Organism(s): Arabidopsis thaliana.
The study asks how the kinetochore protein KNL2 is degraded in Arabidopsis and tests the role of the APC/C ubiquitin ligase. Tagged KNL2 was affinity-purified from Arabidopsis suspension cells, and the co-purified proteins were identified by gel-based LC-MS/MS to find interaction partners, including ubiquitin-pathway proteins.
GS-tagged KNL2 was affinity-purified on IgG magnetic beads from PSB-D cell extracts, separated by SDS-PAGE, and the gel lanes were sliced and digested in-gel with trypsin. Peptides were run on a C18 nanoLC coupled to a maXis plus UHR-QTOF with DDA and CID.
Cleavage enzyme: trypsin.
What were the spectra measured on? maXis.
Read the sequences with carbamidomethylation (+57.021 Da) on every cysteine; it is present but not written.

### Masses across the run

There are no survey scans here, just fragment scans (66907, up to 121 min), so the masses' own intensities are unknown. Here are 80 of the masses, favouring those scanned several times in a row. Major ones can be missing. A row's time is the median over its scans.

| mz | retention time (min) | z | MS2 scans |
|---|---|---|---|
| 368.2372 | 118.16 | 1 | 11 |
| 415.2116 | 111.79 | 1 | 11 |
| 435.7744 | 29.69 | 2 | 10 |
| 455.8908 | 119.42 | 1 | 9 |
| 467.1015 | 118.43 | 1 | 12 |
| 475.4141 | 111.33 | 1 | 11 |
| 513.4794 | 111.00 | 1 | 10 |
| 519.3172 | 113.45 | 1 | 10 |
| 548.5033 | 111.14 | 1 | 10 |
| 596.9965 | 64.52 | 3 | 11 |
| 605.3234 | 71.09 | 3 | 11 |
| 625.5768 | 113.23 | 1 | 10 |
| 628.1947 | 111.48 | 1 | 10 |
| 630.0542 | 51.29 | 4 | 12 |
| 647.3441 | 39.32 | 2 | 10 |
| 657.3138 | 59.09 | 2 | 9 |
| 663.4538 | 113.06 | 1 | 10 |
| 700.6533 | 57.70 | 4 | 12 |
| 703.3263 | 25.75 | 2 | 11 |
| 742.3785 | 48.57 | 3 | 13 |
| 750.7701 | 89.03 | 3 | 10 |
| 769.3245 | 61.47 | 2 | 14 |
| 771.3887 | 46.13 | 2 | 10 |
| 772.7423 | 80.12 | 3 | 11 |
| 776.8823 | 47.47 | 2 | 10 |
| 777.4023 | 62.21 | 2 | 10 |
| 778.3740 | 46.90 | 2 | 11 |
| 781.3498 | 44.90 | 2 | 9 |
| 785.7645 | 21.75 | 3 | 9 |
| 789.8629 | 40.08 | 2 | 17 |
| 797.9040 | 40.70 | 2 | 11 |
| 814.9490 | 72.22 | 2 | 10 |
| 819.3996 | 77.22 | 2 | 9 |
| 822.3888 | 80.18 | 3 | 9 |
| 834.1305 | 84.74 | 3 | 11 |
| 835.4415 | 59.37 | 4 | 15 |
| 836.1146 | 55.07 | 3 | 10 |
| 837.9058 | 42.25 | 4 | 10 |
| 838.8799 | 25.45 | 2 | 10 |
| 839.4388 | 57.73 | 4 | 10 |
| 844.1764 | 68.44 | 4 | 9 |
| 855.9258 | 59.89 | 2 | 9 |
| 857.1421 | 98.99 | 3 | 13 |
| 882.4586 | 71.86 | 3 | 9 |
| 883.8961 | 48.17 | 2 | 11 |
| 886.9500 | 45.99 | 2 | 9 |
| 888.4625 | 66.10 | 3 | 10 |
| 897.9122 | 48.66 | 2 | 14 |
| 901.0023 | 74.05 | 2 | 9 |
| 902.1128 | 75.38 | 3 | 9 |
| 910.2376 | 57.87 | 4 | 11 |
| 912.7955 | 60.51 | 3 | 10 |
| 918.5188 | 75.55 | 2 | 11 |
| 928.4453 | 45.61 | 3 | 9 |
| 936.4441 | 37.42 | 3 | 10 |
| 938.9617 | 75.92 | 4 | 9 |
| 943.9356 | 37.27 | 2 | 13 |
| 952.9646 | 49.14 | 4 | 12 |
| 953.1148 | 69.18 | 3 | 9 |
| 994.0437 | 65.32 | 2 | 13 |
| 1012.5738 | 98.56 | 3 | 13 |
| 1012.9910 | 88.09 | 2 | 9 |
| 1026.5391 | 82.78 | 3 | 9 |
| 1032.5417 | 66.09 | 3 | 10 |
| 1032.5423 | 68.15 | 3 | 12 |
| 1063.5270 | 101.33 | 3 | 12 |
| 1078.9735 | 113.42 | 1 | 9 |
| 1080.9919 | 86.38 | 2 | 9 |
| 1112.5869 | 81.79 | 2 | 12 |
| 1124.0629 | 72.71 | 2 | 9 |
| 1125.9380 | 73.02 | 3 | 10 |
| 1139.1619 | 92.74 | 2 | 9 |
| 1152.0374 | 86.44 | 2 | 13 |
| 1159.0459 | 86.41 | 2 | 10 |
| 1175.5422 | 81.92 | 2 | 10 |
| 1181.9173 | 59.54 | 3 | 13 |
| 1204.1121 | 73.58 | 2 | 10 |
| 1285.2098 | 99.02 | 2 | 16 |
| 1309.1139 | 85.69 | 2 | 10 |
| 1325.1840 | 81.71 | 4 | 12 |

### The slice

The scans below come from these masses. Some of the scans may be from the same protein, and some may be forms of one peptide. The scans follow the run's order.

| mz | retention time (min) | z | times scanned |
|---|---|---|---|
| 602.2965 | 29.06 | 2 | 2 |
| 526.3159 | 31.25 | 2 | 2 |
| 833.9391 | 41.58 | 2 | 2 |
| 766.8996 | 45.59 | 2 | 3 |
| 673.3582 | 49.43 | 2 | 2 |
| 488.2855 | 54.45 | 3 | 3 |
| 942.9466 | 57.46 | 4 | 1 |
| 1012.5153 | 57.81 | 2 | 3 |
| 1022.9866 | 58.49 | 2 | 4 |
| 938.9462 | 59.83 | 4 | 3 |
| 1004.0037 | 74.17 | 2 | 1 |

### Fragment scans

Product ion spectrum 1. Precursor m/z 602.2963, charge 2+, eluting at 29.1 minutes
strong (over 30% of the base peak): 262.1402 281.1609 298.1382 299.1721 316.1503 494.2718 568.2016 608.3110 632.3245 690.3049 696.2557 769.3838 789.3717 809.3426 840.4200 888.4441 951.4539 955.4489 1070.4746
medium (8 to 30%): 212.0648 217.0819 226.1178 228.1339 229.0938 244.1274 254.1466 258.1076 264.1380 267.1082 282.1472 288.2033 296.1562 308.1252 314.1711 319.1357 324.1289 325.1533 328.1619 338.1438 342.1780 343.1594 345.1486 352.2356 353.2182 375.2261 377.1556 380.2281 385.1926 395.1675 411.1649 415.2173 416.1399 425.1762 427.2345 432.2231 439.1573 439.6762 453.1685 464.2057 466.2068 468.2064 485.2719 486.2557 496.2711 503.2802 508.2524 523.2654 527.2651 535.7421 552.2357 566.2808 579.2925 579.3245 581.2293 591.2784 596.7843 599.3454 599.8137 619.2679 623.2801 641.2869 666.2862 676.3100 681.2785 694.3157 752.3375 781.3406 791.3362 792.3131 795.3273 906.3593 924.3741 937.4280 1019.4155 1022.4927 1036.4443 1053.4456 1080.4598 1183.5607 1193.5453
What each peak is:
y6: 690.3049
b3-H2O: 298.1382
b3: 316.1503
y7: 789.3717
y8: 888.4441
b4: 415.2173
b5-H2O: 496.2711
y4: 464.2057
b2: 217.0819
Matches:
* DTVVVPESSDR, probability 90%

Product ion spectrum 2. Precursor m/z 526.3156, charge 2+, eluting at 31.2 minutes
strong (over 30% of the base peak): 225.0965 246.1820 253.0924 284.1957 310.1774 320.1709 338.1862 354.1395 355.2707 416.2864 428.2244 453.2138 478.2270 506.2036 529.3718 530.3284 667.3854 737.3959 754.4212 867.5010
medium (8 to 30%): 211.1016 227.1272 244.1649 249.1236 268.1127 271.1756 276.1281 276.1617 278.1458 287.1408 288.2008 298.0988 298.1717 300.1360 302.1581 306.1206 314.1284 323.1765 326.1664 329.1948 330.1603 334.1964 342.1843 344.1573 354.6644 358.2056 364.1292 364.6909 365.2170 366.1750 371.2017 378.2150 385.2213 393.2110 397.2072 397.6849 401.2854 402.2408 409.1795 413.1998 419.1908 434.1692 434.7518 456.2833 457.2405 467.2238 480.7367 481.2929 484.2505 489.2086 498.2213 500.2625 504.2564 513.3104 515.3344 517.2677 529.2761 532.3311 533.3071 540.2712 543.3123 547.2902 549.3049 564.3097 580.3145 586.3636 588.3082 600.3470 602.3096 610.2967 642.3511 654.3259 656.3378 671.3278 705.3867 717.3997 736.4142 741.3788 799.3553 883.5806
What each peak is:
y6: 754.4212
y4: 530.3284
y7: 867.5010
y5: 667.3854
y6-NH3: 737.3959
y2: 288.2008
y3: 401.2854
y2-NH3: 271.1756
y5++: 334.1964
y6-H2O: 736.4142
Matches:
* ALLSHELLR, probability 99%

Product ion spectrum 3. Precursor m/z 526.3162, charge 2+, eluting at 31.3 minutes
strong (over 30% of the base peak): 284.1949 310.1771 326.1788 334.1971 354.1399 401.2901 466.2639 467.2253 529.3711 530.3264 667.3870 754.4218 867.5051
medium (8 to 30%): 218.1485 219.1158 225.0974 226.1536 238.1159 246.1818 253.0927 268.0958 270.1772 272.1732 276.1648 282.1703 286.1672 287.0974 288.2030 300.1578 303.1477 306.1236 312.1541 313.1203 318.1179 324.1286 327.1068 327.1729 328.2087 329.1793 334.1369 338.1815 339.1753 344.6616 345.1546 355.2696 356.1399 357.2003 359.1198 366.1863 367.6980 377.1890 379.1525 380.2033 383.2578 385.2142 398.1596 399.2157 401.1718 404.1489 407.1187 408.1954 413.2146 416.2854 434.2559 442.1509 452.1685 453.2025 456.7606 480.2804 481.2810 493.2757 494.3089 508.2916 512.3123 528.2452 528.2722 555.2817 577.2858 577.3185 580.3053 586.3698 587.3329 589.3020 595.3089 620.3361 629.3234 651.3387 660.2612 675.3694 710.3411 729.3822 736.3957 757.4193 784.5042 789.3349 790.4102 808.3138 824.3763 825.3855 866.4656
Same precursor as scan 2 and at about the same time. Recurring here: scan 2's y2, y3, y4, y5, y5++, y6 and y7.
What each peak is:
y4: 530.3264
y6: 754.4218
y5: 667.3870
y7: 867.5051
SHE internal: 354.1399
LSHE internal: 467.2253
y3: 401.2901
y5++: 334.1971
b6++: 326.1788
b6: 651.3387
LSH internal: 338.1815
y7++: 434.2559
y2: 288.2030
HELL internal: 493.2757
y4-H2O: 512.3123
Matches:
* ALLSHELLR, probability 99%

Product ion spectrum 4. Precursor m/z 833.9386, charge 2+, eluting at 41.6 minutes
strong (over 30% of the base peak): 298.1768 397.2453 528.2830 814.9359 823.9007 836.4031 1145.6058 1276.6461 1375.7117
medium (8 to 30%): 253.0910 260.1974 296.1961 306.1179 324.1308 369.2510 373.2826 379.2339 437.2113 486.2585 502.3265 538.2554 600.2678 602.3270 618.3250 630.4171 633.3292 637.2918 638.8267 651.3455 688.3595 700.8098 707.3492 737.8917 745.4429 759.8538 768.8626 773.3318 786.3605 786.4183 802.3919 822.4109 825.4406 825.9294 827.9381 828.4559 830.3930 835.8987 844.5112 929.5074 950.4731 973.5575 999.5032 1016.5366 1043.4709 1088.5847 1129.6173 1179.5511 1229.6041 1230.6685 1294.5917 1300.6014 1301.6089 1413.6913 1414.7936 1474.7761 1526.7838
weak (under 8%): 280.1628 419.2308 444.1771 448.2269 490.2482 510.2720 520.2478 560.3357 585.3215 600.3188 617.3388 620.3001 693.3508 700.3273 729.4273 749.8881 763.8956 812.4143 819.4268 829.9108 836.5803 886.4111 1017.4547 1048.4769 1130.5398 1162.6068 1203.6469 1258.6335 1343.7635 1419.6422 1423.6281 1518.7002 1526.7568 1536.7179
What each peak is:
b11-H2O: 1145.6058
b14-H2O++: 737.8917
y9: 1016.5366
y4-H2O: 486.2585
y7: 828.4559
b14-H2O: 1474.7761
b6: 651.3455
y11: 1230.6685
b4: 437.2113
y13: 1414.7936
precursor-NH3++: 825.4406
b6-H2O: 633.3292
b3: 324.1308
b3-H2O: 306.1179
b5: 538.2554
y8: 929.5074
b2: 253.0910
y10: 1129.6173
y9-NH3: 999.5032
b5-H2O: 520.2478
y12: 1343.7635
Matches:
* HDALTLSTPQVLESR, probability 99%

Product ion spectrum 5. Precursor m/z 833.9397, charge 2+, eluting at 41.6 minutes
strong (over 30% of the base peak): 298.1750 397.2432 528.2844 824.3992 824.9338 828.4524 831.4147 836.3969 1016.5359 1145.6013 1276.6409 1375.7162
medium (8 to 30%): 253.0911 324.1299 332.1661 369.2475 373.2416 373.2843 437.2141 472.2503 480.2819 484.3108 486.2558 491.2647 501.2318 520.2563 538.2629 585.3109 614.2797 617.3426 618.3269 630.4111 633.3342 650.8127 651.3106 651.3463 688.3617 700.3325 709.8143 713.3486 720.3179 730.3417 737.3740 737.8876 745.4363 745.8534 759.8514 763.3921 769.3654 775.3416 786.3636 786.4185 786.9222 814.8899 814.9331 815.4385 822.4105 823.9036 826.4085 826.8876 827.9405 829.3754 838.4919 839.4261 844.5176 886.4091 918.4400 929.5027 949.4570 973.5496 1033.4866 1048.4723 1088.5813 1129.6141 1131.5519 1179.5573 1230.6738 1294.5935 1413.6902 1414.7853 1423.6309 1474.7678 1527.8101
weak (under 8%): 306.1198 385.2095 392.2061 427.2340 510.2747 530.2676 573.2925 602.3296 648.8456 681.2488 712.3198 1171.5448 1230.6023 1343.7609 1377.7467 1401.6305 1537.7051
The same precursor as scan 4 and at about the same time. Shared peaks include that scan's b6, y7, y8, y9, y10, y11, y12 and y13.
What each peak is:
b11-H2O: 1145.6013
y7: 828.4524
y9: 1016.5359
precursor-H2O++: 824.9338
b4: 437.2141
y13: 1414.7853
y11: 1230.6738
b14-H2O++: 737.8876
b6-H2O: 633.3342
b5: 538.2629
y8: 929.5027
b3: 324.1299
b6: 651.3463
y10: 1129.6141
b14-H2O: 1474.7678
b2: 253.0911
b5-H2O: 520.2563
b8: 839.4261
y12: 1343.7609
b3-H2O: 306.1198
b11-H2O++: 573.2925
Matches:
* HDALTLSTPQVLESR, probability 99%

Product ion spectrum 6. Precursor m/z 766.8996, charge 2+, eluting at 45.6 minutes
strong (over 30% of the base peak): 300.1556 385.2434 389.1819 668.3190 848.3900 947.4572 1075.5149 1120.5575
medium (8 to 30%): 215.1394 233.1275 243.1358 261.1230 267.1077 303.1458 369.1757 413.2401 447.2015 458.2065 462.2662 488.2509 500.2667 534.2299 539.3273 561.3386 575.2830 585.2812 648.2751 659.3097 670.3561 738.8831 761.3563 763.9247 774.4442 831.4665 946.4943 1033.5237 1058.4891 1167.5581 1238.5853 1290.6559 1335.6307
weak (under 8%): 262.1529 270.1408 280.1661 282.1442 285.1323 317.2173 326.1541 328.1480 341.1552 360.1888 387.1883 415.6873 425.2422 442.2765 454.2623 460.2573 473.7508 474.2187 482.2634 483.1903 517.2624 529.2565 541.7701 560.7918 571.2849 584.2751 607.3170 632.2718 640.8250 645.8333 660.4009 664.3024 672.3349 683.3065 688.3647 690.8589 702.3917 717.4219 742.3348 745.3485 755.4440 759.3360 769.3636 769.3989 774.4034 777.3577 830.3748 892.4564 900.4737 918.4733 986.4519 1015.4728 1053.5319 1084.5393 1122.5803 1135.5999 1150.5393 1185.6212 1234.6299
What each peak is:
y12: 1120.5575
a4: 385.2434
b3: 300.1556
y10: 946.4943
y11: 1033.5237
y9: 831.4665
y4: 462.2662
b2: 243.1358
y8: 774.4442
y5: 561.3386
y14: 1290.6559
a2: 215.1394
b4: 413.2401
b5: 500.2667
EGIS internal: 387.1883
b3-H2O: 282.1442
y6: 660.4009
y12++: 560.7918
y2: 262.1529
b8-NH3: 742.3348
y14++: 645.8333
b5-H2O: 482.2634
y7: 717.4219
y10++: 473.7508
b12-H2O: 1053.5319
y11++: 517.2624
Matches:
* LEGISSN(deam)GGGVVSLSR, probability 99%

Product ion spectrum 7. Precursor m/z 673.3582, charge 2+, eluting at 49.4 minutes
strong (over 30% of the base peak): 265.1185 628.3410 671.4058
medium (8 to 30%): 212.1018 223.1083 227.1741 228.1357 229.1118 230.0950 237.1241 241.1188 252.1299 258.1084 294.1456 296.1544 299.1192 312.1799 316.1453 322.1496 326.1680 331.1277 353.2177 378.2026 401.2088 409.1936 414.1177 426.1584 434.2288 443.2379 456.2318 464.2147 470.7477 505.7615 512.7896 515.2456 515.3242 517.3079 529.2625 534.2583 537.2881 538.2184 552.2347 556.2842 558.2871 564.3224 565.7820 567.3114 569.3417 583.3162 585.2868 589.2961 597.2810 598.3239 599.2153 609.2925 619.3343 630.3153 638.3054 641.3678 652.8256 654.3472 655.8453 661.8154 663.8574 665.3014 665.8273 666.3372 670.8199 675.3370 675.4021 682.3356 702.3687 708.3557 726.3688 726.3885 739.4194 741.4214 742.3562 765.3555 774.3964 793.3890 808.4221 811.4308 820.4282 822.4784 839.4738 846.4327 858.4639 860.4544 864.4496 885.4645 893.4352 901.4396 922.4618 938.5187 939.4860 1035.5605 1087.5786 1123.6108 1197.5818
What each peak is:
b9-NH3: 922.4618
b9: 939.4860
y3: 294.1456
y2: 223.1083
b11: 1123.6108
b10-NH3: 1035.5605
b8-H2O: 864.4496
b2-H2O: 212.1018
b7: 811.4308
y9: 860.4544
b5: 583.3162
Matches:
* QTQKPDLAGLAGF, probability 75%
* something unlisted, probability 25%

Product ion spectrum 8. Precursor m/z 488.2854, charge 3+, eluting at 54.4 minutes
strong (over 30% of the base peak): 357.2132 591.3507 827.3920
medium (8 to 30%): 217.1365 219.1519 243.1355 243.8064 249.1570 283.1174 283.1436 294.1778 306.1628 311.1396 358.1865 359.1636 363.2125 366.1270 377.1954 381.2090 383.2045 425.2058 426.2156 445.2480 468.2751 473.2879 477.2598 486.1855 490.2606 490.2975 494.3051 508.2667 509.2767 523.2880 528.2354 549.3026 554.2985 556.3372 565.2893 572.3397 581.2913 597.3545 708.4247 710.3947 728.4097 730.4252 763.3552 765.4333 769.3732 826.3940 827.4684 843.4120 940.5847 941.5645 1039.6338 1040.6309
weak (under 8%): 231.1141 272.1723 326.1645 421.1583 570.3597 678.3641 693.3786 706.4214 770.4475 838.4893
What each peak is:
y5: 591.3507
y6-H2O: 710.3947
y7: 827.4684
y6: 728.4097
PIFS internal: 445.2480
a2: 249.1570
y4: 494.3051
y3: 381.2090
y9: 1039.6338
b4: 523.2880
Matches:
* IYFVLVHPIFSK, probability 99%

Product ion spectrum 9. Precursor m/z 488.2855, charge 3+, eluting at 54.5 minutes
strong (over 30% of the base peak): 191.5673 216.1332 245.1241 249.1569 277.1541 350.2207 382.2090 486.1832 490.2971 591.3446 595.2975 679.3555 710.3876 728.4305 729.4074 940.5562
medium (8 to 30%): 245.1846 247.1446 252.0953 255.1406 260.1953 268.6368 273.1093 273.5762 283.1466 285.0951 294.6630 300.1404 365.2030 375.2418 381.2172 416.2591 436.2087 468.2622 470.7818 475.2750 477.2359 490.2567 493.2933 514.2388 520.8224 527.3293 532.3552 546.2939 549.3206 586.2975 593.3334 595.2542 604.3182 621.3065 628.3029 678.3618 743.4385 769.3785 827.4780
The same precursor as scan 8 and at about the same time. Recurring here: that scan's y3, y5 and y7.
What each peak is:
y5: 591.3446
y2-H2O: 216.1332
y8: 940.5562
b2: 277.1541
a2: 249.1569
y6-H2O: 710.3876
y7: 827.4780
y8++: 470.7818
y3: 381.2172
Matches:
* IYFVLVHPIFSK, probability 90%

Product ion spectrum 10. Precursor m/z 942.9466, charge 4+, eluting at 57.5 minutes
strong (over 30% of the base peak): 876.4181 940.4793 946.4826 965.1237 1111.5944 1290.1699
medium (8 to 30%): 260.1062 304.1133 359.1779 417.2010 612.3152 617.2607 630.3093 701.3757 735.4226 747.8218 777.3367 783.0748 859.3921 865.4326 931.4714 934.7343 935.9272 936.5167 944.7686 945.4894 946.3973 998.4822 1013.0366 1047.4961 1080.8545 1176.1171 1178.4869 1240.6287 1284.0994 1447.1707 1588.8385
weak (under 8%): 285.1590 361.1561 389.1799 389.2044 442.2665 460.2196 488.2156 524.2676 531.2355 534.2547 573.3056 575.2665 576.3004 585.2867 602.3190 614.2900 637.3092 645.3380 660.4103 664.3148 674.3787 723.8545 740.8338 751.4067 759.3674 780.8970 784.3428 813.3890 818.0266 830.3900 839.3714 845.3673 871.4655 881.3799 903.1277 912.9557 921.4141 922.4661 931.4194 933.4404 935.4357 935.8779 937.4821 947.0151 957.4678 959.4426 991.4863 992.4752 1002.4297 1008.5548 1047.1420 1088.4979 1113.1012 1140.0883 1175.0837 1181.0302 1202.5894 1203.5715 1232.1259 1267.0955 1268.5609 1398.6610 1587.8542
What each peak is:
y26+++: 965.1237
b8: 876.4181
b6: 630.3093
b7: 777.3367
b4: 417.2010
y22++: 1284.0994
b8-NH3: 859.3921
y8: 931.4714
y26++: 1447.1707
b3: 304.1133
b5: 531.2355
a4: 389.2044
NVM(ox) internal: 361.1561
a6: 602.3190
y25++: 1398.6610
y28+++: 1047.1420
y13++: 780.8970
NVM(ox)V internal: 460.2196
b12: 1202.5894
Matches:
* SSEINVM(ox)VPGATPDGDWVEHALPQQYNHVFTEGK, probability 90%

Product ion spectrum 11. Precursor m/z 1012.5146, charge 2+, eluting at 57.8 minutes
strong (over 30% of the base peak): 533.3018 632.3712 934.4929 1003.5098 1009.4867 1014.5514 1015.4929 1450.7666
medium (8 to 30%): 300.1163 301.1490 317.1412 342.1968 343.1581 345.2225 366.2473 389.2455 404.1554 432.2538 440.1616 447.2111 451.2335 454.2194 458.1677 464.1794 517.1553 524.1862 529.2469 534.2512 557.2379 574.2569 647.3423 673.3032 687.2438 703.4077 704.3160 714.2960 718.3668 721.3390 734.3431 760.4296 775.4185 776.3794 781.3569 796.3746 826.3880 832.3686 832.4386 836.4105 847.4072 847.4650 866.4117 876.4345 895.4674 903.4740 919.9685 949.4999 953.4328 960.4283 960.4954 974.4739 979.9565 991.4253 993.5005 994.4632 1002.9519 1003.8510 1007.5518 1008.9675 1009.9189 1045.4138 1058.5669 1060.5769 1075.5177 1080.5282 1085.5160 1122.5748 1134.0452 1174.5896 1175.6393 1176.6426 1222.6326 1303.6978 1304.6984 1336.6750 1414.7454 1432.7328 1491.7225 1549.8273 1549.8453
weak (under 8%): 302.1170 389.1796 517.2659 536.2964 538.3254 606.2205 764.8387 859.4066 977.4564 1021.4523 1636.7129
What each peak is:
y10: 934.4929
precursor-H2O++: 1003.5098
y14: 1450.7666
y5: 533.3018
y6: 632.3712
y8: 760.4296
b6-NH3: 557.2379
y4: 432.2538
b7-NH3: 704.3160
y9: 847.4650
y13 M+1: 1304.6984
b7: 721.3390
y13: 1303.6978
y12 M+1: 1176.6426
y12: 1175.6393
y15: 1549.8273
b9-NH3: 960.4283
b6: 574.2569
b5-NH3: 458.1677
b15: 1491.7225
y7: 703.4077
b8-NH3: 832.3686
y15++: 775.4185
y3: 345.2225
b4: 404.1554
y14-H2O: 1432.7328
y18++: 919.9685
b9: 977.4564
Matches:
* QGMSAVFQQLSSGAVTSGLR, probability 99%

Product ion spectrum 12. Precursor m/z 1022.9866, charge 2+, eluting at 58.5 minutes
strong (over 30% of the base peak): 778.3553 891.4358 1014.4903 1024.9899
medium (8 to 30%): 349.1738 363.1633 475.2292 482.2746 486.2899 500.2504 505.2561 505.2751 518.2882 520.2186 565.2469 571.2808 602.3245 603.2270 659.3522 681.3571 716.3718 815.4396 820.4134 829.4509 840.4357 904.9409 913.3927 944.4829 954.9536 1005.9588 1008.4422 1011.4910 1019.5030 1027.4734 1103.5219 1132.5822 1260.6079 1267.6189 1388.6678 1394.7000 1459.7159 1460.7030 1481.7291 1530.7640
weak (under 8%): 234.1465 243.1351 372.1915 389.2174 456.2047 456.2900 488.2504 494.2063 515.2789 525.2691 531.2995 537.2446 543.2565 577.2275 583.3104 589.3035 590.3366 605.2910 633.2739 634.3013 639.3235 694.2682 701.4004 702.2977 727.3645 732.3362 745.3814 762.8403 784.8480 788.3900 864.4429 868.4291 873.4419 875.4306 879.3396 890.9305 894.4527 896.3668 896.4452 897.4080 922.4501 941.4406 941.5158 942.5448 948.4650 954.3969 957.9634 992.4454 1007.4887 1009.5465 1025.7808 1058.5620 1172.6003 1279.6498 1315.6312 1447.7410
What each peak is:
y8: 778.3553
y9: 891.4358
precursor-NH3++: 1014.4903
y3: 349.1738
b5: 565.2469
b3: 363.1633
y11: 1132.5822
b8: 913.3927
y5: 505.2561
b9-H2O: 1008.4422
b11: 1267.6189
y10: 1019.5030
y2: 234.1465
y12: 1279.6498
FLQ internal: 389.2174
y9-H2O: 873.4419
b4: 494.2063
y6: 634.3013
b8-NH3: 896.3668
a5: 537.2446
Matches:
* FTNMASNFLQLGSEGVDSK, probability 99%

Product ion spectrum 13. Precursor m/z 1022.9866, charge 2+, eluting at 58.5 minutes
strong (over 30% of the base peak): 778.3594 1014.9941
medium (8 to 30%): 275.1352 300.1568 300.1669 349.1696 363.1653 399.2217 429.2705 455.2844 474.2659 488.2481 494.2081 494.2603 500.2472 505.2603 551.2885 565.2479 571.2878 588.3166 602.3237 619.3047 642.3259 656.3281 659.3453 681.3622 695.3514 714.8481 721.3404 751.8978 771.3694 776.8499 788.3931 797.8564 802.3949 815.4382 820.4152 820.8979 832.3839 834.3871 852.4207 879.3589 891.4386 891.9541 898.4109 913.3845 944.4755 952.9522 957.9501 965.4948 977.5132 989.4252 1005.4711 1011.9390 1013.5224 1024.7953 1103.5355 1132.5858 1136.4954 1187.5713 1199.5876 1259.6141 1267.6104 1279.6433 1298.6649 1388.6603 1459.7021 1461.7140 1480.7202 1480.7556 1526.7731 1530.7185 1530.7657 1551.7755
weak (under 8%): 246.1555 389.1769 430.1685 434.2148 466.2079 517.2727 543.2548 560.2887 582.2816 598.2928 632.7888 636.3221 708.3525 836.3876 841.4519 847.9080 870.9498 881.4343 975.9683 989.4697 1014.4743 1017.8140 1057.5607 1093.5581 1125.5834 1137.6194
The same precursor as scan 12 and at about the same time. Recurring here: that scan's b8, b11, y3, y5, y8, y9, y11 and y12.
What each peak is:
y8: 778.3594
y9: 891.4386
y14: 1480.7202
y11: 1132.5858
y12: 1279.6433
y7: 721.3404
y3: 349.1696
b4: 494.2081
b8: 913.3845
b11: 1267.6104
y15: 1551.7755
y5: 505.2603
b3: 363.1653
b5: 565.2479
a4: 466.2079
precursor-NH3++: 1014.4743
Matches:
* FTNMASNFLQLGSEGVDSK, probability 99%

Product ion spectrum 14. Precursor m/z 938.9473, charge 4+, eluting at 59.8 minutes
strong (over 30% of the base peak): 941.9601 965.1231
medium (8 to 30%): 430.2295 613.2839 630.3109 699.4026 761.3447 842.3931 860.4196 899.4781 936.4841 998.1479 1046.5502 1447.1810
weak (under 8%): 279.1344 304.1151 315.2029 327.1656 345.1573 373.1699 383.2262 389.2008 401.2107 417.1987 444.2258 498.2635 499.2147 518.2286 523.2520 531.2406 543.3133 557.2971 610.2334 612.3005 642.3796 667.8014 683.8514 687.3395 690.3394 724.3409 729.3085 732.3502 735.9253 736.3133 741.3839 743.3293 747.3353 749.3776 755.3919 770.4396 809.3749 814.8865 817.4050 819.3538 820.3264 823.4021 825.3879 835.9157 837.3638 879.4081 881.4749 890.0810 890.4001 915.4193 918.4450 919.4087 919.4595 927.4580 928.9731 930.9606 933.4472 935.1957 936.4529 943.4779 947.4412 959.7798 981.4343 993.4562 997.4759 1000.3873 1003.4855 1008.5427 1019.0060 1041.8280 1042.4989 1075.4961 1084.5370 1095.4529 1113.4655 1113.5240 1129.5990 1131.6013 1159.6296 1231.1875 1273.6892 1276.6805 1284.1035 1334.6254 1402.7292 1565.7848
Compared with scan 10, this peptide measures about 16.00 Da lighter. The peaks in common include scan 10's b3, b4, b5, b6, y22++, y26++ and y26+++. Shifted by that mass, divided by the ion's charge: that scan's b7 to 761.3447, b8 to 860.4196, y28+++ to 1041.8280.
What each peak is:
y26+++: 965.1231
b6: 630.3109
y26++: 1447.1810
b8: 860.4196
y27+++: 998.1479
b6-NH3: 613.2839
b7: 761.3447
b10-NH3: 997.4759
y23+++: 890.0810
y28+++: 1041.8280
b5: 531.2406
NVMV internal: 444.2258
b4: 417.1987
NVM internal: 345.1573
a4: 389.2008
y23++: 1334.6254
b6-H2O: 612.3005
PGAT internal: 327.1656
b3: 304.1151
y22++: 1284.1035
Matches:
* SSEINVMVPGATPDGDWVEHALPQQYNHVFTEGK, probability 90%

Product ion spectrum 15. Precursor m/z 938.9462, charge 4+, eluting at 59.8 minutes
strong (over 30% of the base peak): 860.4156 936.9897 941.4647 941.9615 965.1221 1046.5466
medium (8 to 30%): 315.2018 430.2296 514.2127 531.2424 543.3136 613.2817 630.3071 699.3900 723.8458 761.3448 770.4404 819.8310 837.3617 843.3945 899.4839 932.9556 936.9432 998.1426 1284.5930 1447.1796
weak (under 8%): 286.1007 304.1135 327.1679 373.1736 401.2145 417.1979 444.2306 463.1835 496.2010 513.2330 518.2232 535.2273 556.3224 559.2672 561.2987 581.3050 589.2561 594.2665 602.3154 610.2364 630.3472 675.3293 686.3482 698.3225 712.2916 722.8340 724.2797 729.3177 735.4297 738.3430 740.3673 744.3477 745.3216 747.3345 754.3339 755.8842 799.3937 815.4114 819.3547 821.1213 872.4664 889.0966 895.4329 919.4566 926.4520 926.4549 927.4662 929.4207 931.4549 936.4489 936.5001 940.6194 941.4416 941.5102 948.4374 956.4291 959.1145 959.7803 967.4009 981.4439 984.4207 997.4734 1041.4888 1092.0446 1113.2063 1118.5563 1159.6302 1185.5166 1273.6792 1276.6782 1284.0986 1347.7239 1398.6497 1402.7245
The same precursor as scan 14 and at about the same time. Shared peaks include scan 14's b5, b6, b7, b8, y22++, y26++, y26+++ and y27+++.
What each peak is:
y26+++: 965.1221
b8: 860.4156
b6: 630.3071
y26++: 1447.1796
y27+++: 998.1426
b5: 531.2424
b6-NH3: 613.2817
b8-NH3: 843.3945
y22++ M+1: 1284.5930
b7: 761.3448
b5-NH3: 514.2127
PGAT internal: 327.1679
b3: 304.1135
y22++: 1284.0986
b3-H2O: 286.1007
b14: 1398.6497
y18++: 1092.0446
b4: 417.1979
y8: 931.4549
b10-NH3: 997.4734
a6: 602.3154
b5-H2O: 513.2330
y32++++: 895.4329
Matches:
* SSEINVMVPGATPDGDWVEHALPQQYNHVFTEGK, probability 90%

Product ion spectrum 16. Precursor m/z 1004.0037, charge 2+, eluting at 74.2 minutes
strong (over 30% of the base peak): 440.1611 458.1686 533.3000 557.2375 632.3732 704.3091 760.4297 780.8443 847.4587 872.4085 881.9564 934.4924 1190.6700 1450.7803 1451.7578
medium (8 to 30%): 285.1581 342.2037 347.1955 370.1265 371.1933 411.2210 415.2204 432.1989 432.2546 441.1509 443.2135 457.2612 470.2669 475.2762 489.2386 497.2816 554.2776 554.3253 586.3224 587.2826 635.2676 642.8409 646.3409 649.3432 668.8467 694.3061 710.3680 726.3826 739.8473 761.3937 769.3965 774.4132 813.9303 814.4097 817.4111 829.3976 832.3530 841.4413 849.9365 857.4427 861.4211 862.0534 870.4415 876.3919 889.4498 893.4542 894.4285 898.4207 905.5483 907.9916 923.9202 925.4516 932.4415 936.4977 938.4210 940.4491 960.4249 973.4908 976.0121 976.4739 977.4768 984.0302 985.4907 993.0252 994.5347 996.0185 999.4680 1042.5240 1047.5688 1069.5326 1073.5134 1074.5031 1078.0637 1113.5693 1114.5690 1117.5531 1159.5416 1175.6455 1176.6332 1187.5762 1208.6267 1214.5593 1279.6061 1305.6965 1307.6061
Compared with scan 11, the neutral mass is about 17.02 Da lighter. Shared peaks include scan 11's y4, y5, y6, y8, y9, y10, y12 and y14. Moved by the same mass: scan 11's b6 to 557.2375, b7 to 704.3091, b9 to 960.4249.
What each peak is:
y10: 934.4924
b6: 557.2375
y5: 533.3000
y8: 760.4297
y14: 1450.7803
b7: 704.3091
y9: 847.4587
b5-H2O: 440.1611
b5: 458.1686
y6: 632.3732
y11: 1047.5688
y4: 432.2546
b10: 1073.5134
b9: 960.4249
b8: 832.3530
b5-NH3: 441.1509
y12: 1175.6455
Matches:
* (pyro)-QGMSAVFQQLSSGAVTSGLR, probability 99%

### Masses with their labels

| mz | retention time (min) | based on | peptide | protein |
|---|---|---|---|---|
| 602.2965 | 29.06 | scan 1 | DTVVVPESSDR | T16K5.150 |
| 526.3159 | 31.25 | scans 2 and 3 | ALLSHELLR | T16K5.150 |
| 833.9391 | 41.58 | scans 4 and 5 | HDALTLSTPQVLESR | T16K5.150 |
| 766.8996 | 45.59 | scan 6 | LEGISSN(deam)GGGVVSLSR | CAP1 |
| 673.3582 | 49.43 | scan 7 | QTQKPDLAGLAGF (uncertain) | CAP1, if the peptide is right |
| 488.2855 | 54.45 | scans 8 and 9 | IYFVLVHPIFSK | T16K5.150 |
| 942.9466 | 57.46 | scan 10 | SSEINVM(ox)VPGATPDGDWVEHALPQQYNHVFTEGK | CAP1 |
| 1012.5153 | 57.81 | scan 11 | QGMSAVFQQLSSGAVTSGLR | CAP1 |
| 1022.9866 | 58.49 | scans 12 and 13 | FTNMASNFLQLGSEGVDSK | T16K5.150 |
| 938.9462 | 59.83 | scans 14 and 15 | SSEINVMVPGATPDGDWVEHALPQQYNHVFTEGK | CAP1 |
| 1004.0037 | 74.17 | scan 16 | (pyro)-QGMSAVFQQLSSGAVTSGLR | CAP1 |

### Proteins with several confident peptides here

- Scans 1, 2, 3, 4, 5, 8, 9, 12 and 13: 5 peptides of AT3g49800/T16K5_150 (T16K5.150, Q9M2X8). These scans cover residues 135-153, 238-273 and 278-288 of its 428 residues.
- Scans 6, 10, 11, 14, 15 and 16: 3 peptides of Cyclase-associated protein 1 (CAP1, O65902). These scans cover residues 16-31, 260-279 and 432-465 of its 476 residues. Scan 7 may belong here too.